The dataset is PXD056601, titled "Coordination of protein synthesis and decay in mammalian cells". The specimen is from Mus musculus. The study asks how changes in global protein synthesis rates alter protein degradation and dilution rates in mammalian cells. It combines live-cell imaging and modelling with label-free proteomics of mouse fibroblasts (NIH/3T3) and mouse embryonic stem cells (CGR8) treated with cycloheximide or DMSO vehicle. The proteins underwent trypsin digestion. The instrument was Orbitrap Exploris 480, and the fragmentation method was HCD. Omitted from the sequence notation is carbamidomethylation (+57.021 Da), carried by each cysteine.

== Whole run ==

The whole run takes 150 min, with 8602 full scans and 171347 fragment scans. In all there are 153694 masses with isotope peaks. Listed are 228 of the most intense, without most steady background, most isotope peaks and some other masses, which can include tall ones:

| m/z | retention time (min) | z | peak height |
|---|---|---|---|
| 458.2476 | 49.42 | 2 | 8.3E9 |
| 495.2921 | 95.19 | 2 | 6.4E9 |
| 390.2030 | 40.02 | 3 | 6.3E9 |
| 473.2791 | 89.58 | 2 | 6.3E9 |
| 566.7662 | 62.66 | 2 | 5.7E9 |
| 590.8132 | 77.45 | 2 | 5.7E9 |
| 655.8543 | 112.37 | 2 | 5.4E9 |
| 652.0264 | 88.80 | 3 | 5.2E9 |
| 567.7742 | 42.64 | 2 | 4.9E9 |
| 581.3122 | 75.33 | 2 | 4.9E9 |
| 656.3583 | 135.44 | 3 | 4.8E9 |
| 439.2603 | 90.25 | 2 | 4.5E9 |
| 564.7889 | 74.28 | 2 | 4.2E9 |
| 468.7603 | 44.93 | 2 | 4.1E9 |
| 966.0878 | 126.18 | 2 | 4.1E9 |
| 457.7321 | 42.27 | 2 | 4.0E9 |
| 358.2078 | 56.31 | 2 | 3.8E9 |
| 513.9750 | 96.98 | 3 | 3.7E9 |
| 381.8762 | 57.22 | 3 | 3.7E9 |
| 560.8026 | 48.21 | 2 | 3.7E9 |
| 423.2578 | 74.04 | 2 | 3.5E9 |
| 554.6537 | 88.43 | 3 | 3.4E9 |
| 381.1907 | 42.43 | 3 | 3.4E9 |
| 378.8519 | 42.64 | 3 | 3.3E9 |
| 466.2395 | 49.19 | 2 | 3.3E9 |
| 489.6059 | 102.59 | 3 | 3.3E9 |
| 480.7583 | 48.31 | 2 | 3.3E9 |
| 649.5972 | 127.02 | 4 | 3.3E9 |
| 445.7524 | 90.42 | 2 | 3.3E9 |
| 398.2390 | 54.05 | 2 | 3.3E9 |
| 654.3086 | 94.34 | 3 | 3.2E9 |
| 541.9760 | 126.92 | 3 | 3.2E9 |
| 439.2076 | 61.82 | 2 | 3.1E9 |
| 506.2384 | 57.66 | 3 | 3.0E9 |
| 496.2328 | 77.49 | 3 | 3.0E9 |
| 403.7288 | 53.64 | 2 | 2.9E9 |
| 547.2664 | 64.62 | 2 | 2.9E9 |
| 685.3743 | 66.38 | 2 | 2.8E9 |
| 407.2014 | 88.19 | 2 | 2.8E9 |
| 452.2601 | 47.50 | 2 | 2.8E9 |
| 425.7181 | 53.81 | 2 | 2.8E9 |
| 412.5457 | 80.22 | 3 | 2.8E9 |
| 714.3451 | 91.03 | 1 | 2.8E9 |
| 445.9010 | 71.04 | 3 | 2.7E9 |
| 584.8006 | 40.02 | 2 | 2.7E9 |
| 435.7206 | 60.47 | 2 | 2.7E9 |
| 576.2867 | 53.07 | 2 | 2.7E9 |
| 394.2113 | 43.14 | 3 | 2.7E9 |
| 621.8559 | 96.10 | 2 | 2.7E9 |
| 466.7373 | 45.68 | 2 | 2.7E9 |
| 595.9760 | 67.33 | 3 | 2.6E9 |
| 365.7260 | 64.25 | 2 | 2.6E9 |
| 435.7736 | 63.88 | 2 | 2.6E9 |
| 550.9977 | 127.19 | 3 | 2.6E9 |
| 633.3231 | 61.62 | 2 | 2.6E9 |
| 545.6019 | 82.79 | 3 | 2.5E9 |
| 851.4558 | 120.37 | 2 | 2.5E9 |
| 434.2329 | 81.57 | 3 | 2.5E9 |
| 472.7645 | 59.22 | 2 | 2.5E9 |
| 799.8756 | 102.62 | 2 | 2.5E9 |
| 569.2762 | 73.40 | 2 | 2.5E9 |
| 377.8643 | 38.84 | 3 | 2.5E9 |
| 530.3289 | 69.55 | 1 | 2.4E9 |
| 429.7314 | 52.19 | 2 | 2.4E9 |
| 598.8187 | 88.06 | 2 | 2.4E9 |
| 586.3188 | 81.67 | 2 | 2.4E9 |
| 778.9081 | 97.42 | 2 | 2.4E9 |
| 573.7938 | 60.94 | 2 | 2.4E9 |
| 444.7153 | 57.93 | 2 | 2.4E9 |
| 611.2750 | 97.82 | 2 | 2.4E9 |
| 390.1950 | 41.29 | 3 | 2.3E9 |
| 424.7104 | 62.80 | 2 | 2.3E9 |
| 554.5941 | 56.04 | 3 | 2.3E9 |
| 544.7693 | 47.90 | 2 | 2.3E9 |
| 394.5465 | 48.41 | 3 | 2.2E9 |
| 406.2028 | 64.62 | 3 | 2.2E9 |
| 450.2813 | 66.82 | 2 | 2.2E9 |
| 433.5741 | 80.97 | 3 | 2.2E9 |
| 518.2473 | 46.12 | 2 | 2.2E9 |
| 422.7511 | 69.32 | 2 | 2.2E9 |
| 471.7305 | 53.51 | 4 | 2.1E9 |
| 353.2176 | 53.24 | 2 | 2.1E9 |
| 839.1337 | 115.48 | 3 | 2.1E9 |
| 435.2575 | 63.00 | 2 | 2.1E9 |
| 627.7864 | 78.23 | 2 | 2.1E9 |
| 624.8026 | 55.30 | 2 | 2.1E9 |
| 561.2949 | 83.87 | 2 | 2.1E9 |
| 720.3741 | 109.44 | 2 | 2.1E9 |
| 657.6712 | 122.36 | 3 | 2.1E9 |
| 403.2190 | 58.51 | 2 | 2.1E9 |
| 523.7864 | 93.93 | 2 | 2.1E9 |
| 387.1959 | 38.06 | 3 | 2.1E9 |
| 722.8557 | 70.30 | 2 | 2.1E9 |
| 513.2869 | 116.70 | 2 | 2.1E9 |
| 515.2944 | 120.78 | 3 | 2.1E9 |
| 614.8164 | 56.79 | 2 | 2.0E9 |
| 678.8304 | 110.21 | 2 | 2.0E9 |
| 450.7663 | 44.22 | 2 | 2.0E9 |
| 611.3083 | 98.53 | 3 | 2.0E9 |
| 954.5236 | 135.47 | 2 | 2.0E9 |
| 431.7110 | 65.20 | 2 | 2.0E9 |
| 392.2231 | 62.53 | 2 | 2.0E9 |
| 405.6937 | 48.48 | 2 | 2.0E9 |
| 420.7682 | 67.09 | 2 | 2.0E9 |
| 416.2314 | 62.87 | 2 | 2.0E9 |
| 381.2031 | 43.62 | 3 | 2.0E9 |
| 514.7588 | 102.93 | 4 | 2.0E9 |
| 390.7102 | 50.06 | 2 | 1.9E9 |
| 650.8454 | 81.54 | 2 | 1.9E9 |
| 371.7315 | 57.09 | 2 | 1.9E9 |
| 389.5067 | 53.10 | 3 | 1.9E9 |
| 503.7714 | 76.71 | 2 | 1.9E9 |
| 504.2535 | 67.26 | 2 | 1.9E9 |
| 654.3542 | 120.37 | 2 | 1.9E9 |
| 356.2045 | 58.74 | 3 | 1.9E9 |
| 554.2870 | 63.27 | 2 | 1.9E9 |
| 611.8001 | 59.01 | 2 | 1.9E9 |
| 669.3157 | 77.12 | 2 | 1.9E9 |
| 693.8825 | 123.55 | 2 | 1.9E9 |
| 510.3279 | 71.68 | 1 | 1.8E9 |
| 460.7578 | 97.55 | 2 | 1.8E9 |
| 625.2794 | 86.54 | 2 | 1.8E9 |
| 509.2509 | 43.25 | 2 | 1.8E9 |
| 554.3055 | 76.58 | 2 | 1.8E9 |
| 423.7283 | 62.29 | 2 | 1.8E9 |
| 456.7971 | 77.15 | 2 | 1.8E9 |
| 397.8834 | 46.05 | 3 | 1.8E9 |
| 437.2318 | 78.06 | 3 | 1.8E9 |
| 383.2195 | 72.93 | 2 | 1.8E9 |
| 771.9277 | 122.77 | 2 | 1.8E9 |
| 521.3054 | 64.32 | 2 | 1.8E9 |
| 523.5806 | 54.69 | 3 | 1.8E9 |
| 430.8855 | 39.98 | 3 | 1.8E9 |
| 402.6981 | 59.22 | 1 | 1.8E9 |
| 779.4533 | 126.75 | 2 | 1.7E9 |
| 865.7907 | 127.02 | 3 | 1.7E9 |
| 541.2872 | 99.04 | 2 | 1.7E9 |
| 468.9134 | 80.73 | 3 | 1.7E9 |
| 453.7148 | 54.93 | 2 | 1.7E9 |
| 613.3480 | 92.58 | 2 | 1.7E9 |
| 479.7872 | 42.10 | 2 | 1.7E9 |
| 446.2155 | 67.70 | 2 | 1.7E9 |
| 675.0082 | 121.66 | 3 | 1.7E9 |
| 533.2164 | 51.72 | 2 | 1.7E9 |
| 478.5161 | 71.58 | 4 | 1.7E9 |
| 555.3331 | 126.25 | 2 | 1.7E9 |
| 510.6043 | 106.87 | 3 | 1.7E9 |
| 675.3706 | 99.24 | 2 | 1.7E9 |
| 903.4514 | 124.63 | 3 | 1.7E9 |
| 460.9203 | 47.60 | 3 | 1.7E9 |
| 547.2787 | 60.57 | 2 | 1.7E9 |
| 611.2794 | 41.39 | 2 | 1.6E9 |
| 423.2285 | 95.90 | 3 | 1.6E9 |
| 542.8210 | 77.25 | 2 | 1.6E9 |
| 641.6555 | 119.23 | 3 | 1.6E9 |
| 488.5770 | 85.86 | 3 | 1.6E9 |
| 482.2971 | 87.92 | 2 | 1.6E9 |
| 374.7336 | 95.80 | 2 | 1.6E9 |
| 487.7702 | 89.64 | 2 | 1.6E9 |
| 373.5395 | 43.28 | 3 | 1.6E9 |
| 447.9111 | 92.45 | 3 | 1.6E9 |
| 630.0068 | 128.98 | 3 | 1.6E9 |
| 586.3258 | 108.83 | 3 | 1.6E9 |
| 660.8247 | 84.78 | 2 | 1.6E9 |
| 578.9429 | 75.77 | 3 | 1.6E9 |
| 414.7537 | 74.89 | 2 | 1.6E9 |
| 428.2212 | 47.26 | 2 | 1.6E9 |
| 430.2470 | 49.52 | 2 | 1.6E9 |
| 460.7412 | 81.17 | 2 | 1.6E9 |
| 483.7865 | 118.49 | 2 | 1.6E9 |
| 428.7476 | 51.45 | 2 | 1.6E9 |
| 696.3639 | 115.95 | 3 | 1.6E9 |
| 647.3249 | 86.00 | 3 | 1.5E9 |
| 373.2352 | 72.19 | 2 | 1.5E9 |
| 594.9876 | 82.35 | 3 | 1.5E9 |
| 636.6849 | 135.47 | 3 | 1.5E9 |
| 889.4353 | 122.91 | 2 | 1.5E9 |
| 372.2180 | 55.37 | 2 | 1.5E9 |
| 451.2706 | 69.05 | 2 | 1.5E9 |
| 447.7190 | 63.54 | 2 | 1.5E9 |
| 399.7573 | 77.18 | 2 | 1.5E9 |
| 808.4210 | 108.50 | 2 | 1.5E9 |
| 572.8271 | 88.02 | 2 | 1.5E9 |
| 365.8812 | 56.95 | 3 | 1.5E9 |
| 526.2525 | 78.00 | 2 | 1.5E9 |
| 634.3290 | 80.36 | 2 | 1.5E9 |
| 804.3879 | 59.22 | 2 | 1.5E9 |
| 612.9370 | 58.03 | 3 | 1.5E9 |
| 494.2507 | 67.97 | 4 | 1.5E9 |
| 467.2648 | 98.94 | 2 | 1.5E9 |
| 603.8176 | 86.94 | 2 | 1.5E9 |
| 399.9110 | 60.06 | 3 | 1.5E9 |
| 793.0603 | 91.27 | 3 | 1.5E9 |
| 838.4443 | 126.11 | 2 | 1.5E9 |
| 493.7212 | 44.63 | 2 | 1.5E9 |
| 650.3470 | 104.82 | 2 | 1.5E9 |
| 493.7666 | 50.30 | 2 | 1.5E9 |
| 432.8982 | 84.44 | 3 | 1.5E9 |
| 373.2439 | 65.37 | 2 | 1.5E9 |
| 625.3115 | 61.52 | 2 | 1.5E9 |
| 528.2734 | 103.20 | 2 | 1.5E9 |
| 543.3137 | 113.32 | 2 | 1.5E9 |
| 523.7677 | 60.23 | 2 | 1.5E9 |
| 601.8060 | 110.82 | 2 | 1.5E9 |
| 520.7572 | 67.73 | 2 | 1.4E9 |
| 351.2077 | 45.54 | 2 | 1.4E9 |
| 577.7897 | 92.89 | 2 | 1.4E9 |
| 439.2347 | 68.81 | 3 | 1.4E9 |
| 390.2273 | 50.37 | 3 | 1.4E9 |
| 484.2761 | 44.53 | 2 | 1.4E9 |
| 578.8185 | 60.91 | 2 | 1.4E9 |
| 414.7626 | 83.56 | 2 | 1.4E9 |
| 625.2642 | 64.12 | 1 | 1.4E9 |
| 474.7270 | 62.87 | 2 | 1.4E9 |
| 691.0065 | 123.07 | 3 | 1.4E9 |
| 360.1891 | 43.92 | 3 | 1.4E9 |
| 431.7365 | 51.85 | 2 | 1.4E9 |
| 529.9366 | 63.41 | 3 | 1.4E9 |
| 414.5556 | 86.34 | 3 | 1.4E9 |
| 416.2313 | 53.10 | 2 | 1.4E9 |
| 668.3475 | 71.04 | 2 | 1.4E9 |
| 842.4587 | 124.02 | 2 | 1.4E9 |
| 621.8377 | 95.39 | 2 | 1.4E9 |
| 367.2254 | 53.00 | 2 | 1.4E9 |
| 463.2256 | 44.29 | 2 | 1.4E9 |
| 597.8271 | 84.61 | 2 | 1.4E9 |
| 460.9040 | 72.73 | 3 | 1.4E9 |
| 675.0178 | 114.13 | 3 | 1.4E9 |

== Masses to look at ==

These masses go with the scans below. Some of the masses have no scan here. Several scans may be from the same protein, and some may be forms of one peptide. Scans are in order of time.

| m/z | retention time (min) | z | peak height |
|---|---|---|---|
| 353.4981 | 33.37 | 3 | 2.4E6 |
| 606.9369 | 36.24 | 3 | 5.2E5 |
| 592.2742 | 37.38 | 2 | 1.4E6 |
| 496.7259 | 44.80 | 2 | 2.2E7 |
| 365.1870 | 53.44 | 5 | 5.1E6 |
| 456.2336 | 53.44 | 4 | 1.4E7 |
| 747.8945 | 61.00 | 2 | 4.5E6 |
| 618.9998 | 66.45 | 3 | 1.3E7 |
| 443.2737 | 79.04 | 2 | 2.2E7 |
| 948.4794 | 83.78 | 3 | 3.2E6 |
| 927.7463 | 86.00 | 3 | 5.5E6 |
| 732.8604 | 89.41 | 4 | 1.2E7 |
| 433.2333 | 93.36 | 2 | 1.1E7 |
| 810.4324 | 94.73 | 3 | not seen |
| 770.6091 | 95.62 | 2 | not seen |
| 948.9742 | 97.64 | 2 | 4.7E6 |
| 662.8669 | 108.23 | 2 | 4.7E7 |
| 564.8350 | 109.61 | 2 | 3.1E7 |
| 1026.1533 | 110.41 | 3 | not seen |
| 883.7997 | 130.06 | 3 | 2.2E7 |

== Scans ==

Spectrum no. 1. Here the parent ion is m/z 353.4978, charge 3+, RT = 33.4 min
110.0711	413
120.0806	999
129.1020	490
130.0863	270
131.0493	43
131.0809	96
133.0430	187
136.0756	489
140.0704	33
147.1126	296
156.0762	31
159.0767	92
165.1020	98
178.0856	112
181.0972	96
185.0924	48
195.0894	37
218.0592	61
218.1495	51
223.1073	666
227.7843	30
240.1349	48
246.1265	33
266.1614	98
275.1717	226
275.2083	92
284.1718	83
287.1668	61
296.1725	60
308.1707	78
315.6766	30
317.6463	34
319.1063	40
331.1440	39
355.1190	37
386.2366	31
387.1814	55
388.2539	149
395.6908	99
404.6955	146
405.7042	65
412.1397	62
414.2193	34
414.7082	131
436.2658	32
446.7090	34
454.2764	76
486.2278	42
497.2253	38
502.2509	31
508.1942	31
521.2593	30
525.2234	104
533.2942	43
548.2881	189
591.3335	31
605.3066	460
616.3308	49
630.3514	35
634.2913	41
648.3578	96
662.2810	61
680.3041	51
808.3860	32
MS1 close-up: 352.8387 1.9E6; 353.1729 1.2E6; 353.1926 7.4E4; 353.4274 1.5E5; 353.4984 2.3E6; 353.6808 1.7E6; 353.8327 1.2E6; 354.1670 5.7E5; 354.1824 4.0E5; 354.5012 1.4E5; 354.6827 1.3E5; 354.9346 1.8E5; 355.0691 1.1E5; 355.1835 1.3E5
Annotated peaks: y1+ +K = 147.11, y2+ +H = 284.17, y4+ +GI = 454.28, y5+ +H = 591.33, y5++ = 296.17, y6+ +G = 648.36, y7+ +C = 808.39, y7++ = 404.70, y8++ +Y = 486.23, y1-H2O+ = 129.10, y1-NH3+ = 130.09, y2-H2O+ = 266.16, y4-H2O+ = 436.27, a2+ = 223.11, int HGI = 308.17, int CGH = 355.12, int CGHG = 412.14, immonium H = 110.07, immonium C(cam) = 133.04, immonium Y = 136.08
Potential peptides:
1. SYCGHGIHK (0.99)

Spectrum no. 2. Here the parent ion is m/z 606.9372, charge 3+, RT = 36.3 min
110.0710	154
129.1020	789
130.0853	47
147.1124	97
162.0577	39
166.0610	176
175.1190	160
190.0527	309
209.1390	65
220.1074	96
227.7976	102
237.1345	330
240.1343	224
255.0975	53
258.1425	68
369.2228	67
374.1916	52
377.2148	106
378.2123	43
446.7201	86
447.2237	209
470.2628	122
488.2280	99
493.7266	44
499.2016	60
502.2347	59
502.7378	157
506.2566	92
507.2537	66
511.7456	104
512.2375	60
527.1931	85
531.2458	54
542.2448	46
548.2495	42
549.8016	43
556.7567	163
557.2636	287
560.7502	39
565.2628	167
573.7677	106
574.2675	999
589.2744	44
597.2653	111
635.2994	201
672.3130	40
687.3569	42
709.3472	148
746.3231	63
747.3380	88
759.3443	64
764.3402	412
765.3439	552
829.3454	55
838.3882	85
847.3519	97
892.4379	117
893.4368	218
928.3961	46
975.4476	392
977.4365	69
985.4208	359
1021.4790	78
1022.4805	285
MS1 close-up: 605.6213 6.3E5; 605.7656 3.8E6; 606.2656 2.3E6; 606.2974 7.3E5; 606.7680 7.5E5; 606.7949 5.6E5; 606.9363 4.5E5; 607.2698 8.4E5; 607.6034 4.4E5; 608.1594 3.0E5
Annotated peaks: y1+ +K = 147.11, y6+ = 672.31, y7+ +S = 759.34, b7+ = 746.32, y1-H2O+ = 129.10, y1-NH3+ = 130.09, y2-H2O+ = 258.14
Potential peptides:
1. NTEKDSAADQSDSPPEK (0.90)

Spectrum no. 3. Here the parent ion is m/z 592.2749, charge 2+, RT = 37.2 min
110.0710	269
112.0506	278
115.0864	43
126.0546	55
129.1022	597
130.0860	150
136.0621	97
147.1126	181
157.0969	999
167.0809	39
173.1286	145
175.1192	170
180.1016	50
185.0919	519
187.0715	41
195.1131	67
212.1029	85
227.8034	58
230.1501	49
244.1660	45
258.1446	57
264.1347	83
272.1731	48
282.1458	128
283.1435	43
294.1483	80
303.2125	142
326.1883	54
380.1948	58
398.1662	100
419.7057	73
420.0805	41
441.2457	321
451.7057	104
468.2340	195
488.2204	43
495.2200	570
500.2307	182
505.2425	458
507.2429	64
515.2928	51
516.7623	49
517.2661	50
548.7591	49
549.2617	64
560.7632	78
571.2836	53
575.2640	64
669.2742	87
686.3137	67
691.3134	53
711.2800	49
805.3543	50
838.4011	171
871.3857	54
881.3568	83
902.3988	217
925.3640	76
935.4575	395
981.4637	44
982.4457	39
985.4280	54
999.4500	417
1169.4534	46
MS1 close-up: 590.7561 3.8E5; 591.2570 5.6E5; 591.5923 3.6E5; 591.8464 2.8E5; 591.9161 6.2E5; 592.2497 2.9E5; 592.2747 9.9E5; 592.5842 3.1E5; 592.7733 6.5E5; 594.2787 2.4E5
Annotated peaks: y1+ +K = 147.11, y2+ +M[Oxidation] = 294.15, y4+ +PN = 505.24, y6+ +AD = 691.31, y7+ +N = 805.35, y8+ +P = 902.40, y8++ = 451.71, y9+ +P = 999.45, y9++ = 500.23, y10++ +P = 548.76, b2+ +SP = 185.09, b3+ +P = 282.15, y1-H2O+ = 129.10, y1-NH3+ = 130.09, y2-CH4SO+ = 230.15, y4-CH4SO+ = 441.25, y4-NH3+ = 488.22, y8-CH4SO+ = 838.40, y8-CH4SO++ = 419.71, y9-CH4SO+ = 935.46, y9-CH4SO++ = 468.23, y10-CH4SO++ = 516.76, b2-H2O+ = 167.08, b3-H2O+ = 264.13, a2+ = 157.10, int AD = 187.07, int PP = 195.11, int PN = 212.10, int PPNA = 380.19, int PNAD = 398.17, int PPNAD = 495.22, y10-CH4SO++ isotope = 517.27, y10++ isotope = 549.26
Potential peptides:
1. SPPPNADPNM[Oxidation]K (0.99)

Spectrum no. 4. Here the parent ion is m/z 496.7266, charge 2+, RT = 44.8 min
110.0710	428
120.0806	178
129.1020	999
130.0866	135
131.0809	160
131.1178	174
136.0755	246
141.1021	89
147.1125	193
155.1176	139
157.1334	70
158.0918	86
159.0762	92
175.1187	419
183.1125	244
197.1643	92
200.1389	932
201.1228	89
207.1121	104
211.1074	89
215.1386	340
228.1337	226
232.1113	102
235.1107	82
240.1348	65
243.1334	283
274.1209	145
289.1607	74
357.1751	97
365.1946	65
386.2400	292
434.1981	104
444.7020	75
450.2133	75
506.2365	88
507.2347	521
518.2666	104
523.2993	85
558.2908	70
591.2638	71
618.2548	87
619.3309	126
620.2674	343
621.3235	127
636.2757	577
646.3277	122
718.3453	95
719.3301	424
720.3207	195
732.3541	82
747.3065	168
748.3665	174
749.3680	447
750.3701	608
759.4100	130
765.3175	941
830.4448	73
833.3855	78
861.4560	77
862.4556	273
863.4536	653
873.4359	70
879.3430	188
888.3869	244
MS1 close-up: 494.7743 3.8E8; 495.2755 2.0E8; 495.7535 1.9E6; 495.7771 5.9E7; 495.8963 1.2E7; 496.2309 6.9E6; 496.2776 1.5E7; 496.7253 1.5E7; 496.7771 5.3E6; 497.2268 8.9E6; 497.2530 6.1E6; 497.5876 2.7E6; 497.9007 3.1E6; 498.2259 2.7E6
Annotated peaks: y1+ +R = 175.12, y4+ +GSM = 450.21, y5+ +G = 507.23, y6+ +E = 636.28, y7+ +E = 765.32, b2+ +NL = 228.13, b3+ +E = 357.18, y1-NH3+ = 158.09, y7-H2O+ = 747.31, b2-NH3+ = 211.11, a2+ = 200.14
Potential peptides:
1. NLEEGGSMR (0.99)
Probably mixed in: YALQSQQR (2+, m/z 497.26): y4+ = 518.27, y5+ = 646.33, y6+ = 759.41, y7+ = 830.44

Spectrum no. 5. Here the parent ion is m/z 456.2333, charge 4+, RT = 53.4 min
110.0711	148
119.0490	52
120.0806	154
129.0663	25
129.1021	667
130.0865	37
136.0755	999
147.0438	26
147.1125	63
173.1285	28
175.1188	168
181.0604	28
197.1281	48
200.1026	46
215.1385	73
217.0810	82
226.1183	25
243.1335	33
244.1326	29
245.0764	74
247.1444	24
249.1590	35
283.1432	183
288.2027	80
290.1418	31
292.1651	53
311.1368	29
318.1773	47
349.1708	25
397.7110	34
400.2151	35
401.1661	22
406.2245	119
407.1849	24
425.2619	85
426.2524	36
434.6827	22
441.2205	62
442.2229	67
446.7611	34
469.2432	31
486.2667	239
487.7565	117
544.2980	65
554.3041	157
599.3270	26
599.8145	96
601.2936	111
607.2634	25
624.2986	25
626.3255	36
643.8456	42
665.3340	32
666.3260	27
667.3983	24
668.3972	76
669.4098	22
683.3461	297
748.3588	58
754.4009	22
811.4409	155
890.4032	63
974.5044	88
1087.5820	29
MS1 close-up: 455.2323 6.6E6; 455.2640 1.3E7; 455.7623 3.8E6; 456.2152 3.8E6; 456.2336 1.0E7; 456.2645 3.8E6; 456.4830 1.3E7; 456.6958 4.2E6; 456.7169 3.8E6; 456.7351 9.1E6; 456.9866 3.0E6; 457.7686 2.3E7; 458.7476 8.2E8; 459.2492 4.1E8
Annotated peaks: y1+ +R = 175.12, y2+ +L = 288.20, y3+ +H = 425.26, y4+ +E = 554.30, y5+ +E = 683.35, y6+ +K = 811.44, y6++ = 406.22, y7+ +Y = 974.50, y7++ = 487.76, y8+ +L = 1087.58, y8++ = 544.30, y10++ +AQ = 643.85, b2+ +YK = 292.17, y5-H2O+ = 665.33, y5-NH3+ = 666.33, y6-NH3++ = 397.71, y9-H2O++ = 599.33, y9-NH3++ = 599.81, int AQ = 200.10, int DE-CO = 217.08, int DE = 245.08, immonium H = 110.07, immonium Y = 136.08
Potential peptides:
1. YKDEAQLYKEEHLR (0.99)
Probably mixed in: YFDPANGK (2+, m/z 456.22): y1+ = 147.11, b2+ = 311.14, y3+ = 318.18, y5+ = 486.27, y6+ = 601.29, y7+ = 748.36

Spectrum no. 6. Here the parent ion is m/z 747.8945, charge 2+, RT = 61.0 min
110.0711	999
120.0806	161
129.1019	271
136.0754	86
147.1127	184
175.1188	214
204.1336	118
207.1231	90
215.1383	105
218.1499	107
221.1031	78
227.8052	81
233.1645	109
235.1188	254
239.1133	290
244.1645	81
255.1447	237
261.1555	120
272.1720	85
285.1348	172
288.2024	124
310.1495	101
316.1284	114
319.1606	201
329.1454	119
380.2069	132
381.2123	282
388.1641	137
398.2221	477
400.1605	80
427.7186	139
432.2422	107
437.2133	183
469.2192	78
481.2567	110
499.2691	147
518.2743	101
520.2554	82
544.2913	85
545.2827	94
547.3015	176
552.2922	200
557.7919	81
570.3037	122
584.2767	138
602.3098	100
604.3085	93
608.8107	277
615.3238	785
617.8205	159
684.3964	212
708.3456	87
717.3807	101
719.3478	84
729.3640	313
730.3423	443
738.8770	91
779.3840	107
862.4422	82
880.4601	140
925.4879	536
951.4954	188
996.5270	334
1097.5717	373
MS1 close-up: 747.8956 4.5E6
Annotated peaks: y1+ +K = 147.11, y2+ +A = 218.15, y3+ +Y = 381.21, y4+ +H = 518.27, y5+ +P = 615.32, y8+ +PNV = 925.49, y9+ +A = 996.53, y10+ +T = 1097.57, y11++ +H = 617.82, b2+ +LF = 261.16, b3+ +H = 398.22, b4+ +T = 499.27, b5+ +A = 570.30, b8+ +PNV = 880.46, b10++ +PH = 557.79, y1-H2O+ = 129.10, y11-H2O++ = 608.81, b3-H2O+ = 380.21, b4-H2O+ = 481.26, b5-H2O+ = 552.29, a2+ = 233.16, int PH-CO = 207.12, int HT-H2O = 221.10, int PH = 235.12, int HT = 239.11, int FH = 285.13, int HTA = 310.15, int PHYA = 469.22, int PNVPH = 545.28, int PNVPHY = 708.35, immonium H = 110.07, immonium F = 120.08, immonium Y = 136.08
Potential peptides:
1. LFHTAPNVPHYAK (0.99)

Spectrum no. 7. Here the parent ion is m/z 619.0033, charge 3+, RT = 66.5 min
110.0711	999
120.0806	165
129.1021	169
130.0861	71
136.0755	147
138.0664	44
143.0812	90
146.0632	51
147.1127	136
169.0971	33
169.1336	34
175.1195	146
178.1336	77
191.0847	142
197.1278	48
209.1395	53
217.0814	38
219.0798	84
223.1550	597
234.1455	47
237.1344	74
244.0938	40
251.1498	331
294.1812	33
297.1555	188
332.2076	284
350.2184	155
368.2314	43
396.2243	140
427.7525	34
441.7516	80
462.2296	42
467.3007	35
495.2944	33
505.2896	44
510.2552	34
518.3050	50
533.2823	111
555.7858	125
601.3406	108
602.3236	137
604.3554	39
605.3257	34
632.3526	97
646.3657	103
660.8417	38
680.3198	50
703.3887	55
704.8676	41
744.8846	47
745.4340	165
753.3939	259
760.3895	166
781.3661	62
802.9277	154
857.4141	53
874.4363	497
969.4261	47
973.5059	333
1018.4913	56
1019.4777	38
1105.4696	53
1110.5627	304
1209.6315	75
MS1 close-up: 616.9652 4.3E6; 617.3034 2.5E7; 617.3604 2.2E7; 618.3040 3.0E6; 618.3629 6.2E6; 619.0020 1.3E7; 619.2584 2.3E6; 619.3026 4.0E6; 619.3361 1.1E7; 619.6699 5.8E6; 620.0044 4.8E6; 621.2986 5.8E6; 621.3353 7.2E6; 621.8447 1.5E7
Annotated peaks: y1+ +R = 175.12, y4+ +ASE = 462.23, y8+ = 760.39, y9+ +N = 874.44, y10+ +V = 973.51, y11+ +H = 1110.56, y11++ = 555.79, y14++ +AQV = 704.87, y15++ +P = 753.39, y16++ +V = 802.93, b2+ +HI = 251.15, b3+ +V = 350.22, b5+ +PA = 518.31, b6+ +Q = 646.37, b7+ +V = 745.43, b8++ +H = 441.75, b12++ = 605.33, y9-NH3+ = 857.41, y13-NH3++ = 660.84, y15-NH3++ = 744.88, b3-H2O+ = 332.21, a2+ = 223.16, int PA = 169.10, int VP-CO = 169.13, int VP = 197.13, int VH-CO = 209.14, int SE = 217.08, int VH = 237.13, int PAQ = 297.16, int VPAQ = 396.22, int PAQVH = 533.28, int PAQVHV = 632.35, immonium H = 110.07
Potential peptides:
1. HIVPAQVHVNGGALASER (0.99)

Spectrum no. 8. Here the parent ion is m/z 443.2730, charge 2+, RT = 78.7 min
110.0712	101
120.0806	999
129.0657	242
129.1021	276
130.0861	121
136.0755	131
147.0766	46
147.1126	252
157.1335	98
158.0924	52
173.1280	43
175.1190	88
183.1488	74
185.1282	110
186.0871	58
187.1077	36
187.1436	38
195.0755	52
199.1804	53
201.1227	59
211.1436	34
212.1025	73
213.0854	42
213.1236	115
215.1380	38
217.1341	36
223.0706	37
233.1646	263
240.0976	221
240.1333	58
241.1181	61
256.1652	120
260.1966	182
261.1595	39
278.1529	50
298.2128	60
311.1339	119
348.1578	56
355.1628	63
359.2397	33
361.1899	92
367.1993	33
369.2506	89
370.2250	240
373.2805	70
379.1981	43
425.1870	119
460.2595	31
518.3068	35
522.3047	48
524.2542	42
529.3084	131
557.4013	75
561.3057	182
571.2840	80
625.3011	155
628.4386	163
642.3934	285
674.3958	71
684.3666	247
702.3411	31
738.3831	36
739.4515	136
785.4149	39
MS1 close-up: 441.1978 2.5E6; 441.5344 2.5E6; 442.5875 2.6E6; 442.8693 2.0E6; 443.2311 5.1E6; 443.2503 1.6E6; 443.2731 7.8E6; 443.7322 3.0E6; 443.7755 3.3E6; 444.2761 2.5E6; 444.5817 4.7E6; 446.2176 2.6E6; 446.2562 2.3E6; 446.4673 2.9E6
Annotated peaks: y1+ +K = 147.11, y2+ +L = 260.20, y3+ +L = 373.28, y5+ +IA = 557.40, y6+ +A = 628.44, y1-H2O+ = 129.10, y1-NH3+ = 130.09, b2-H2O+ = 240.10, b3-H2O+ = 311.13
Potential peptides:
1. EQAIALLK (0.90)

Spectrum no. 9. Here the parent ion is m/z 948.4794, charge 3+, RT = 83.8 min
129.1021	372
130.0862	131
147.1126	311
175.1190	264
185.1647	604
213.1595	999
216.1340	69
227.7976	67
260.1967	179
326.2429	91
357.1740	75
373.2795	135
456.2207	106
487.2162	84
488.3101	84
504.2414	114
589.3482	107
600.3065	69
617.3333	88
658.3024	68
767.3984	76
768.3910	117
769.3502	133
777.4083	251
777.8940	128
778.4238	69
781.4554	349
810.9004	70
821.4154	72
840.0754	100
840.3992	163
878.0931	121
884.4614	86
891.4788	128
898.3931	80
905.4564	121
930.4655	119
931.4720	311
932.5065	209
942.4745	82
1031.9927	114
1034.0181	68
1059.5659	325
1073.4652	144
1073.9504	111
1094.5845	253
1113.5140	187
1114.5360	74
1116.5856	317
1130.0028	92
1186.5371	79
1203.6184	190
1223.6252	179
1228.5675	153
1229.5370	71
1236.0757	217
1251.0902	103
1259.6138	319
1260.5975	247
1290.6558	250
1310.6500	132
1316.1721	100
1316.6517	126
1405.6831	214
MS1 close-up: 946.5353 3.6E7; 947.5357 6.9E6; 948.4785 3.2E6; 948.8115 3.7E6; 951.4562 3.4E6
Annotated peaks: y1+ +K = 147.11, y2+ +L = 260.20, y3+ +L = 373.28, y4+ +D = 488.31, y5+ +T = 589.35, y8+ +NST = 891.48, y10+ +PA = 1059.57, y11+ +G = 1116.59, y12+ +S = 1203.62, y13+ +S = 1290.66, y14+ +D = 1405.68, y15++ +K = 767.40, y16++ +S = 810.90, y20++ = 1031.99, y24++ = 1259.61, b2+ +LV = 213.16, b3+ +I = 326.24, b7+ = 781.46, b10+ +PTD = 1094.58, b11+ +E = 1223.63, b12+ +S = 1310.65, b20++ = 1034.02, b24++ = 1236.08, y1-H2O+ = 129.10, y1-NH3+ = 130.09, y24-NH3++ = 1251.09, b14-H2O++ = 768.39, a2+ = 185.16, parent-H2O+++ = 942.47, int SK = 216.13, int PSRD = 456.22, int PTDESK = 658.30
Potential peptides:
1. LVIPSRDPTDESKDSSGPANSTTDLLK (0.99)

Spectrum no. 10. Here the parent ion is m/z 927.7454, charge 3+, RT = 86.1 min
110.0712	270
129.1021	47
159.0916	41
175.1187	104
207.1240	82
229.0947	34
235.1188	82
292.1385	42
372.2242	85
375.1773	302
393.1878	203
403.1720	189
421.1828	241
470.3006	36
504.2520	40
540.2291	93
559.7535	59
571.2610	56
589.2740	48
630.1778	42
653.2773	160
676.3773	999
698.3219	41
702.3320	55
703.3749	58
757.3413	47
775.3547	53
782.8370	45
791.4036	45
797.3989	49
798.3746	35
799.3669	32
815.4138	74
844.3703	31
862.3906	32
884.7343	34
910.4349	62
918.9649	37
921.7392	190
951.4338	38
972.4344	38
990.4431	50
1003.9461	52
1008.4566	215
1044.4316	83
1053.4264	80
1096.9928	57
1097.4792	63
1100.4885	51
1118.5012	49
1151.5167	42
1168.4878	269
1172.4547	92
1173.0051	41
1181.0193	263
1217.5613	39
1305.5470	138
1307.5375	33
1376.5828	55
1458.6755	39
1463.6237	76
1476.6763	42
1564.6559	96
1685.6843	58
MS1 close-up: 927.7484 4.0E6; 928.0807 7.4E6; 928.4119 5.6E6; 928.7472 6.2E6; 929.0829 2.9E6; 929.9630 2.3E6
Annotated peaks: y1+ +R = 175.12, y6+ = 676.38, y7+ +D = 791.40, y8+ +C = 951.43, y9+ +G = 1008.46, y10+ +C = 1168.49, y11+ +H = 1305.55, y11++ = 653.28, y12+ +A = 1376.58, y13+ +S = 1463.62, y14+ +T = 1564.66, y14++ = 782.84, y18++ = 1003.95, y19++ +W = 1096.99, y21++ +PA = 1181.02, y24+++ +GPH = 884.73, b4+ = 421.18, b6+ +PA = 589.27, b7+ +W = 775.35, b8+ +S = 862.39, b9+ +Q = 990.44, b10+ +Q = 1118.50, b10++ = 559.75, b11+ +V = 1217.56, b14+ +TSA = 1476.68, b19++ = 1053.43, b4-H2O+ = 403.17, b6-H2O+ = 571.26, b7-H2O+ = 757.34, b8-H2O+ = 844.37, b9-H2O+ = 972.43, b10-H2O+ = 1100.49, b14-H2O+ = 1458.68, b15-H2O++ = 798.37, b19-H2O++ = 1044.43, a4+ = 393.19, parent-H2O+++ = 921.74, int PH-CO = 207.12, int PH = 235.12, int GPH = 292.14, int PAWSQQ = 698.32, immonium H = 110.07, immonium W = 159.09
Potential peptides:
1. EGPHPAWSQQVTSAHCGCDPSGLFR (0.99)

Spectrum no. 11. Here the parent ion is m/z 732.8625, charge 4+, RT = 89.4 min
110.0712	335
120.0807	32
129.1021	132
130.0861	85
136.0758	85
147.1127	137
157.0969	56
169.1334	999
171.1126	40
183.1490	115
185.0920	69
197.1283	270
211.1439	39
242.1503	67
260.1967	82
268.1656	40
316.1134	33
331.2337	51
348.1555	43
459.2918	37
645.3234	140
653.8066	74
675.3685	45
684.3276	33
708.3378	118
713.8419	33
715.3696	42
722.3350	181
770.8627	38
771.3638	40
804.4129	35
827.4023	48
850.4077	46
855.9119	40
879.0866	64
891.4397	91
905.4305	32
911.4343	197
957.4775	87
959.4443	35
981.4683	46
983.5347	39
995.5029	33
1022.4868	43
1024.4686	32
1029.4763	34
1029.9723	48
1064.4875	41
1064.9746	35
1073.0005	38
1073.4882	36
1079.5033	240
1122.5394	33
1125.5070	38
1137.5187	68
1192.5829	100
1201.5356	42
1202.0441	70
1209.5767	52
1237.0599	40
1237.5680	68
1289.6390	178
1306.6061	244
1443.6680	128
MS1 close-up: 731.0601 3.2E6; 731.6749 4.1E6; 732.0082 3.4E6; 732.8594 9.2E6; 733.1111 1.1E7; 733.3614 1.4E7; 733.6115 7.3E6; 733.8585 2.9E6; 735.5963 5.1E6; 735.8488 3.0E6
Annotated peaks: y1+ +K = 147.11, y2+ +L = 260.20, y3+ +A = 331.23, y4+ +Q = 459.29, y6+ +SE = 675.37, y7+ +E = 804.41, y8+ +S = 891.44, y9+ +M = 1022.49, y10+ +G = 1079.50, y11+ +L = 1192.58, y12+ +P = 1289.64, y12++ = 645.32, y14++ +DH = 771.36, y23+++ = 879.09, y24+++ +P = 911.43, b2+ +PV = 197.13, y1-H2O+ = 129.10, y1-NH3+ = 130.09, a2+ = 169.13, int PS-CO = 157.10, int LG = 171.11, int PL-CO = 183.15, int PS = 185.09, int PL = 211.14, int IQ = 242.15, int PLG = 268.17, int PSY = 348.16, immonium H = 110.07, immonium Y = 136.08
Potential peptides:
1. PVPSYIQRPDYADHPLGMSESEQALK (0.99)

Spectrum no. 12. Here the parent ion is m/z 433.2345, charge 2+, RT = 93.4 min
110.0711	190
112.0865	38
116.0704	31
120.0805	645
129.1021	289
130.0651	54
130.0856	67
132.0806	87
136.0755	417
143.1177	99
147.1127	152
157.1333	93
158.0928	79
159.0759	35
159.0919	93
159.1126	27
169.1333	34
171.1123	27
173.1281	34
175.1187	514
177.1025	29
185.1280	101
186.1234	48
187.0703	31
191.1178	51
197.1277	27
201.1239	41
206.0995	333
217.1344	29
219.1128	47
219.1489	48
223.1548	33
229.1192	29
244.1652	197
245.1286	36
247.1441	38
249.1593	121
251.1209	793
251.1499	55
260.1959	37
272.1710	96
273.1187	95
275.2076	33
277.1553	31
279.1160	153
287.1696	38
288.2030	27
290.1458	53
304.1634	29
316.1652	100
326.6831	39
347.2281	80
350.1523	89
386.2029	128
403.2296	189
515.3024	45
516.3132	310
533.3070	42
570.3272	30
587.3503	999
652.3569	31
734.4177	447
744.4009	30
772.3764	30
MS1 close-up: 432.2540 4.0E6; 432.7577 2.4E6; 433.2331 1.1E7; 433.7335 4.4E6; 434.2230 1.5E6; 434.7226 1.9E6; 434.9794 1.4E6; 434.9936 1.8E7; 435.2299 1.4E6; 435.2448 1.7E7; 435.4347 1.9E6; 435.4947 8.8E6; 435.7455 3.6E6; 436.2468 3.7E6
Annotated peaks: y1+ +R = 175.12, y2+ +D = 290.15, y3+ +L = 403.23, y4+ +I = 516.31, y5+ +A = 587.35, y6+ +F = 734.42, b2+ +MF = 279.12, b3+ +A = 350.15, y1-NH3+ = 158.09, y2-NH3+ = 273.12, y3-NH3+ = 386.20, y5-NH3+ = 570.33, a2+ = 251.12, int AI-CO = 157.13, int AI = 185.13, int FA-CO = 191.12, int LD-CO = 201.12, int FA = 219.11, int LD = 229.12, immonium R-NH3 = 112.09, immonium F = 120.08
Potential peptides:
1. MFAILDR (0.99)

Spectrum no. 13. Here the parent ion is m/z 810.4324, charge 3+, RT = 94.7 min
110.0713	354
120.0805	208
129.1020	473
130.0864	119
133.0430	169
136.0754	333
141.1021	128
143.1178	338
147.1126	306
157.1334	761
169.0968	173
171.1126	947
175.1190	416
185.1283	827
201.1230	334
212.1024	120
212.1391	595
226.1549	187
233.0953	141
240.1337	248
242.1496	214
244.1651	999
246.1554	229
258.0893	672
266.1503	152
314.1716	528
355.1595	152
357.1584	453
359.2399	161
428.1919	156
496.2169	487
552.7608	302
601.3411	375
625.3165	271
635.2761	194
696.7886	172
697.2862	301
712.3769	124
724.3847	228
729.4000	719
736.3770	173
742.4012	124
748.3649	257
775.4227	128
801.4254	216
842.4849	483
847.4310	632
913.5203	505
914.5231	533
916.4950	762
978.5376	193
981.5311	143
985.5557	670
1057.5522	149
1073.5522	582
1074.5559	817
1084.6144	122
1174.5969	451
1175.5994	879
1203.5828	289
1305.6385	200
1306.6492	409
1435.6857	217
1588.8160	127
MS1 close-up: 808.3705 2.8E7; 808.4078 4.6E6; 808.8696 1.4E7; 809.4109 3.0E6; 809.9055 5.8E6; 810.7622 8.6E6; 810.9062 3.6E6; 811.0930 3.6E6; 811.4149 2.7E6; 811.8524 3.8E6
Annotated peaks: y1+ +K = 147.11, y2+ +P = 244.17, y7+ = 775.42, y9+ +PI = 985.56, y10+ +V = 1084.61, y17++ = 916.50, b2+ +VA = 171.11, b3+ +A = 242.15, y1-H2O+ = 129.10, y1-NH3+ = 130.09, y2-H2O+ = 226.15, a2+ = 143.12, int AAP = 240.13, int PCV = 357.16, int PPSSHE = 635.28, immonium H = 110.07, immonium C(cam) = 133.04
Potential peptides:
1. VAAPCVPPSSHELVPITTETVPK (0.90)
Probably mixed in: ALEMTCAIQNQLAR (2+, m/z 809.91): y1+ = 175.12, b2+ = 185.13, y2+ = 246.16, b3+ = 314.17, y3+ = 359.24, y5+ = 601.34, y6+ = 729.40, y7+ = 842.48, y8+ = 913.52, y9+ = 1073.55, y10+ = 1174.60, y11+ = 1305.64

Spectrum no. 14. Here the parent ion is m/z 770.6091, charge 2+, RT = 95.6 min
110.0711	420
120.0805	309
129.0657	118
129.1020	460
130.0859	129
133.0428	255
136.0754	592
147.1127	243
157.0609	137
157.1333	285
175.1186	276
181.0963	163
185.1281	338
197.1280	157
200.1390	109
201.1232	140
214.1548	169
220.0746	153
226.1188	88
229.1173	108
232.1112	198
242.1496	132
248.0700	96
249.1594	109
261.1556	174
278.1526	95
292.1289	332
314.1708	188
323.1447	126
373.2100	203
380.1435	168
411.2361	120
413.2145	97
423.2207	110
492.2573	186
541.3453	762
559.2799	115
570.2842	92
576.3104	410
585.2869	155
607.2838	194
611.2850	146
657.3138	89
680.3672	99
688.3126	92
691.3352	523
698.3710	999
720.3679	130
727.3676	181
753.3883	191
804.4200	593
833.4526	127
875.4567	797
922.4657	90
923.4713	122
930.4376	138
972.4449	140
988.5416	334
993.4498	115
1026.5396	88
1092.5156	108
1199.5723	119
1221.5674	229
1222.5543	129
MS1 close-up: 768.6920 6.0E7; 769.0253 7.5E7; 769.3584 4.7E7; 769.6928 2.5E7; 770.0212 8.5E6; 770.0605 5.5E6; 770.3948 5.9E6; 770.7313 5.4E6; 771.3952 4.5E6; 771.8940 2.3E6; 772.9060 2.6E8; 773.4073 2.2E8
Annotated peaks: none
Potential peptides: no confident match

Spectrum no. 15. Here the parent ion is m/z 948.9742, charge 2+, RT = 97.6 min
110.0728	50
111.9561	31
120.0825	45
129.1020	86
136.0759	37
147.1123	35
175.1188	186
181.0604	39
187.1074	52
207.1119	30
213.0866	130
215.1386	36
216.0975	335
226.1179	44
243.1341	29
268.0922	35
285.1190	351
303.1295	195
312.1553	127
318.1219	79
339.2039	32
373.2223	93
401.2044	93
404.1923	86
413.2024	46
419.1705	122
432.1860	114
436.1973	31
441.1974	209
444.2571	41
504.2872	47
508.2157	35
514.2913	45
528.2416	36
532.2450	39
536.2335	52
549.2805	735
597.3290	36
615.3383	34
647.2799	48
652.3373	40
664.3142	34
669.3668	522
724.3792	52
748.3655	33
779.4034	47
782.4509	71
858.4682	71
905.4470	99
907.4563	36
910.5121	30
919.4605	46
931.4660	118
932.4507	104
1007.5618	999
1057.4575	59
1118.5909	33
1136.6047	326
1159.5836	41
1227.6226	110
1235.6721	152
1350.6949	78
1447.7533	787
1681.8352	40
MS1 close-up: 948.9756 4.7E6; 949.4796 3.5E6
Annotated peaks: y1+ +R = 175.12, y3+ +PT = 373.22, y4+ +A = 444.26, y6+ +PQ = 669.37, y7+ +L = 782.45, y8+ +Q = 910.51, y9+ +P = 1007.56, y9++ = 504.29, y10+ +E = 1136.60, y11+ +V = 1235.67, y12+ +D = 1350.69, y13+ +P = 1447.75, y13++ = 724.38, b2+ +SQ = 216.10, b3+ +S = 303.13, y6-NH3+ = 652.34, y10-H2O+ = 1118.59, b3-H2O+ = 285.12, b4-H2O+ = 432.19, int PD = 213.09, int PQ = 226.12, int PDV = 312.16, int PQL = 339.20, int PDVE = 441.20, immonium F = 120.08
Potential peptides:
1. SQSFPDVEPQLPQAPTR (0.99)

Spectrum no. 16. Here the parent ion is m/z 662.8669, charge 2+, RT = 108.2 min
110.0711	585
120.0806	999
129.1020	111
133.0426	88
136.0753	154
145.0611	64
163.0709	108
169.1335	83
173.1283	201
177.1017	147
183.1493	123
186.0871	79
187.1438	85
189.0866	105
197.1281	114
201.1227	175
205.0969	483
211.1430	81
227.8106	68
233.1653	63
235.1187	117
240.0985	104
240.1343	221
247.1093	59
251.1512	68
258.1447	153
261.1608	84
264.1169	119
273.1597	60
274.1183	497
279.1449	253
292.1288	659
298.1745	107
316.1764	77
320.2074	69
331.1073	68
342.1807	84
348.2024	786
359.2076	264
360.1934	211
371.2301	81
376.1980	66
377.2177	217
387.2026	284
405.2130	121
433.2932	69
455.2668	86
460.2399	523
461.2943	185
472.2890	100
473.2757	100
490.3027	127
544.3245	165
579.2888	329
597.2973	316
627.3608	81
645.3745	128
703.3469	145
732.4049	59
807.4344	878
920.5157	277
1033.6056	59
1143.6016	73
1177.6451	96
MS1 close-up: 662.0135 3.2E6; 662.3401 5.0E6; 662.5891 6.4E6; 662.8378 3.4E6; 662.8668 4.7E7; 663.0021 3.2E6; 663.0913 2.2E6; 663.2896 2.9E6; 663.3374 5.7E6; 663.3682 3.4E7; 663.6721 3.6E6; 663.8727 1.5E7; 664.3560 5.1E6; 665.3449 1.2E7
Annotated peaks: y2+ +SG = 163.07, y3+ +T = 264.12, y5+ +PV = 460.24, y6+ +H = 597.30, y8+ +PI = 807.43, y9+ +L = 920.52, y10+ +L = 1033.61, y12+ +GS = 1177.65, b2+ +FG = 205.10, b3+ +S = 292.13, b4+ +L = 405.21, y2-H2O+ = 145.06, y6-H2O+ = 579.29, b3-H2O+ = 274.12, b4-H2O+ = 387.20, a2+ = 177.10, a4+ = 377.22, int PV-CO = 169.13, int SL-CO = 173.13, int LP-CO = 183.15, int TS = 189.09, int PV = 197.13, int SL = 201.12, int LP = 211.14, int HP = 235.12, int GSL-H2O = 240.13, int IH = 251.15, int GSL = 258.14, int PVT = 298.17, int PIH = 348.20, int GSLL = 371.23, int PIHPV = 544.32, int PIHPVT = 645.37, immonium H = 110.07, immonium F = 120.08
Potential peptides:
1. FGSLLPIHPVTSG (0.99)

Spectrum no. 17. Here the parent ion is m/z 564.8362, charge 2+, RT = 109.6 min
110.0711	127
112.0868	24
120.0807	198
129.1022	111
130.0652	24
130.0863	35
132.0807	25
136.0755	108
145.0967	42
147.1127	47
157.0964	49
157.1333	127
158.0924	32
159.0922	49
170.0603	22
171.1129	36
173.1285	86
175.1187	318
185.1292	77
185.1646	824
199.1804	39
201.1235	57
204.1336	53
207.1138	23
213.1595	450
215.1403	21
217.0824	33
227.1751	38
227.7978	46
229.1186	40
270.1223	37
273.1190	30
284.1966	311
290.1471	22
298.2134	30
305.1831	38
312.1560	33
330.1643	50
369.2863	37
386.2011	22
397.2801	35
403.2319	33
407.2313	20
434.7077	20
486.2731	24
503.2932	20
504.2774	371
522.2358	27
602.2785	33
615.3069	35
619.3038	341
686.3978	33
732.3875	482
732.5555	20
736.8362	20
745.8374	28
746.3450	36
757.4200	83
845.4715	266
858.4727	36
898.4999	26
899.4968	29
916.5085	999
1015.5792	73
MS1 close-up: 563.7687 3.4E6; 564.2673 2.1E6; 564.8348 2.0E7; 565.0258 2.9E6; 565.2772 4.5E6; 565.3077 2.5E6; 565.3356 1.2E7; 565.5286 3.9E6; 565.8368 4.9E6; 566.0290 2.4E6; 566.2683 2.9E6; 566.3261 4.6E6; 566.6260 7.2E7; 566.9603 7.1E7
Annotated peaks: y1+ +R = 175.12, y2+ +D = 290.15, y3+ +L = 403.23, y4+ +T = 504.28, y5+ +D = 619.30, y6+ +L = 732.39, y7+ +L = 845.47, y8+ +A = 916.51, y9+ +V = 1015.58, b2+ +LV = 213.16, b3+ +A = 284.20, b4+ +L = 397.28, y1-NH3+ = 158.09, y2-NH3+ = 273.12, y3-NH3+ = 386.20, y5-NH3+ = 602.28, y8-H2O+ = 898.50, a2+ = 185.16, a4+ = 369.29, int AL-CO = 157.13, int VA = 171.11, int AL = 185.13, int LL-CO = 199.18, int LD-CO = 201.12, int TL = 215.14, int DT = 217.08, int LL = 227.18, int LD = 229.12, int ALL = 298.21, int LDT-H2O = 312.16, int LDT = 330.16, immonium R-NH3 = 112.09, y8-H2O+ isotope = 899.50
Potential peptides:
1. LVALLDTLDR (0.99)

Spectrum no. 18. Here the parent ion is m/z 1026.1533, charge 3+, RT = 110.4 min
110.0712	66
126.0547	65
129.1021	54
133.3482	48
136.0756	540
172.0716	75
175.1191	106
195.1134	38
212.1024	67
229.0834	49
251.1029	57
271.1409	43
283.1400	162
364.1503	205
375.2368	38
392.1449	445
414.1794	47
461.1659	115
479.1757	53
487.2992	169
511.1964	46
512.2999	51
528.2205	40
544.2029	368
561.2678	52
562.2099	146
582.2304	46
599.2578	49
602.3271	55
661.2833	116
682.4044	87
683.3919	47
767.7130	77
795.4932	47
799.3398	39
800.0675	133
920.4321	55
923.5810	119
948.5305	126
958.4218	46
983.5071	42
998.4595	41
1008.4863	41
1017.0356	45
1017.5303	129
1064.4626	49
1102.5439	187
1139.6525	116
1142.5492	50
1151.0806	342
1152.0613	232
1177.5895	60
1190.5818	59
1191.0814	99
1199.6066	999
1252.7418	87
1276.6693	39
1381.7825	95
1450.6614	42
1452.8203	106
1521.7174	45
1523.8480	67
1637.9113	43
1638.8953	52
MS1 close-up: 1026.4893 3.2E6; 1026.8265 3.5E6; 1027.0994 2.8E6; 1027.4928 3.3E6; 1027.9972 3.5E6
Annotated peaks: y1+ +R = 175.12, y4+ +ALQ = 487.30, y5+ +D = 602.33, y8+ +AFK = 948.53, y10+ +ND = 1177.59, y11+ +V = 1276.67, y24++ = 1102.54, y25++ +P = 1151.08, y26++ +P = 1199.61, b2+ +[Acetyl]-AD = 229.08, b3+ +Y = 392.14, b4+ +S = 479.18, y25-NH3++ = 1142.55, y26-H2O++ = 1190.58, y26-NH3++ = 1191.08, b4-H2O+ = 461.17, b5-H2O+ = 562.21, b6-H2O+ = 661.28, a3+ = 364.15, int GGG = 172.07, int PP = 195.11, int YS = 251.10, int GGGV = 271.14, immonium Y = 136.08
Potential peptides:
1. [Acetyl]-ADYSTVPPPSSGSAGGGGGGVVNDAFKDALQR (0.90)

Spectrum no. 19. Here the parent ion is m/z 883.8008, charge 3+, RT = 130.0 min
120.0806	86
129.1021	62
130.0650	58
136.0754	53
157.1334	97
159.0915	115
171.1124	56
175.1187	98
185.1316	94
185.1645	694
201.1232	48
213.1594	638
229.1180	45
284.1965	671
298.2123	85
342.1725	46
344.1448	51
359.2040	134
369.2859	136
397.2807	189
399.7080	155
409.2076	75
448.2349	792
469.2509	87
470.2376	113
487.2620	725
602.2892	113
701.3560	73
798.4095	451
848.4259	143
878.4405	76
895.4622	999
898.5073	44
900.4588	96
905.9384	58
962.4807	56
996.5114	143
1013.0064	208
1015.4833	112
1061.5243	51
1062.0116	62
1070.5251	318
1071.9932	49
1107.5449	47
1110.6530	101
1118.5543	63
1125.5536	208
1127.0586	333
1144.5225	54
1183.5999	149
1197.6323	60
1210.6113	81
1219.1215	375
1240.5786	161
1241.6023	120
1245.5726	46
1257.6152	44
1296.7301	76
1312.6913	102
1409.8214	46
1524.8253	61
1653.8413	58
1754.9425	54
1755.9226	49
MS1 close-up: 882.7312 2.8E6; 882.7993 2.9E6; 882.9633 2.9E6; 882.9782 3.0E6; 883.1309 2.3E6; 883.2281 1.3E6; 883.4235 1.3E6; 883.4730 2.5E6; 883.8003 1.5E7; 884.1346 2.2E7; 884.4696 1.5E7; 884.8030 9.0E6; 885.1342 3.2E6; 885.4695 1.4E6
Relative to scan 17, the neutral mass is about 1520.72 Da heavier. Recurring here: scan 17's b2+, b3+, b4+ and y1+.
Annotated peaks: y1+ +R = 175.12, y3+ +PS = 359.20, y4+ +Q = 487.26, y5+ +D = 602.29, y6+ +V = 701.36, y7+ +P = 798.41, y7++ = 399.71, y8+ +P = 895.46, y8++ = 448.23, y9+ +T = 996.51, y10+ +E = 1125.55, y11+ +D = 1240.58, y14++ +RWI = 848.43, y15++ +D = 905.94, y16++ +L = 962.48, y17++ +T = 1013.01, y18++ +D = 1070.53, y19++ +L = 1127.06, y20++ +L = 1183.60, y21++ +A = 1219.12, b2+ +LV = 213.16, b3+ +A = 284.20, b4+ +L = 397.28, b10+ = 1110.65, b11+ +W = 1296.73, b12+ +I = 1409.82, b15+ +DET = 1754.94, y4-H2O+ = 469.25, y4-NH3+ = 470.24, y8-NH3+ = 878.44, y10-H2O+ = 1107.54, y18-NH3++ = 1062.01, y19-NH3++ = 1118.55, y21-NH3++ = 1210.61, a2+ = 185.16, a4+ = 369.29, int VA = 171.11, int LD-CO = 201.12, int LD = 229.12, int ALL = 298.21, int PPVD = 409.21, immonium W = 159.09
Potential peptides:
1. LVALLDTLDRWIDETPPVDQPSR (0.99)

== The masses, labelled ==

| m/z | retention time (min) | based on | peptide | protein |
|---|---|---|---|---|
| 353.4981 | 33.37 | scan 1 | SYCGHGIHK | Metap1 |
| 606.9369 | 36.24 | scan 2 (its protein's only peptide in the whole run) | NTEKDSAADQSDSPPEK | Ogfrl1 (rests on one peptide) |
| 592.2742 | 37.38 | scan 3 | SPPPNADPNM[Oxidation]K | Fubp1 |
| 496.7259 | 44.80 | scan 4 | NLEEGGSMR | Tns1 |
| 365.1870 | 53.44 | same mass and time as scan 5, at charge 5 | YKDEAQLYKEEHLR | Exoc3 |
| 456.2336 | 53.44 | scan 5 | YKDEAQLYKEEHLR | Exoc3 |
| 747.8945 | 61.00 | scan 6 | LFHTAPNVPHYAK | Metap1 |
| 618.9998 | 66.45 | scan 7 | HIVPAQVHVNGGALASER | Tns1 |
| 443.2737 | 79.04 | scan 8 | EQAIALLK | Tns1 |
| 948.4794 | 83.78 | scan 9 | LVIPSRDPTDESKDSSGPANSTTDLLK | Tns1 |
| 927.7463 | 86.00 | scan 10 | EGPHPAWSQQVTSAHCGCDPSGLFR | Tns1 |
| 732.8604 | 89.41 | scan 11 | PVPSYIQRPDYADHPLGMSESEQALK | Metap1 |
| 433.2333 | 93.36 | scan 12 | MFAILDR | Exoc3 |
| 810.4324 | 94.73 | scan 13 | VAAPCVPPSSHELVPITTETVPK | Tns1 |
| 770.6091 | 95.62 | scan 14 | unassigned | - |
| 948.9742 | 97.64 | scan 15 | SQSFPDVEPQLPQAPTR | Tns1 |
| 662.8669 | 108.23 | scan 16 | FGSLLPIHPVTSG | Ptpa |
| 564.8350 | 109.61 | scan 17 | LVALLDTLDR | Ptpa |
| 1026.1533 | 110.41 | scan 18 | [Acetyl]-ADYSTVPPPSSGSAGGGGGGVVNDAFKDALQR | Fubp1 |
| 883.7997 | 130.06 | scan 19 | LVALLDTLDRWIDETPPVDQPSR | Ptpa |

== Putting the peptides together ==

- Scans 1, 6 and 11: 3 peptides of Methionine aminopeptidase 1 (Metap1, Q8BP48). These scans cover residues 98-123 and 290-311 of its 386 residues.
- Scans 3 and 18: 2 peptides of Far upstream element-binding protein 1 (Fubp1, Q91WJ8). These scans cover residues 2-33 and 411-421 of its 651 residues.
- Scans 4, 7, 8, 9, 10, 13 and 15: 7 peptides of Tensin-1 (Tns1, E9Q0S6). These scans cover residues 104-126, 144-152, 650-667, 765-806, 1624-1631 and 1721-1747 of its 1888 residues.
- Scans 5 and 12: 2 peptides of Exocyst complex component 3 (Exoc3, Q6KAR6). These scans cover residues 258-264 and 475-488 of its 755 residues.
- Scans 16, 17 and 19: 3 peptides of Serine/threonine-protein phosphatase 2A activator (Ptpa, P58389). These scans cover residues 77-99 and 311-323 of its 323 residues.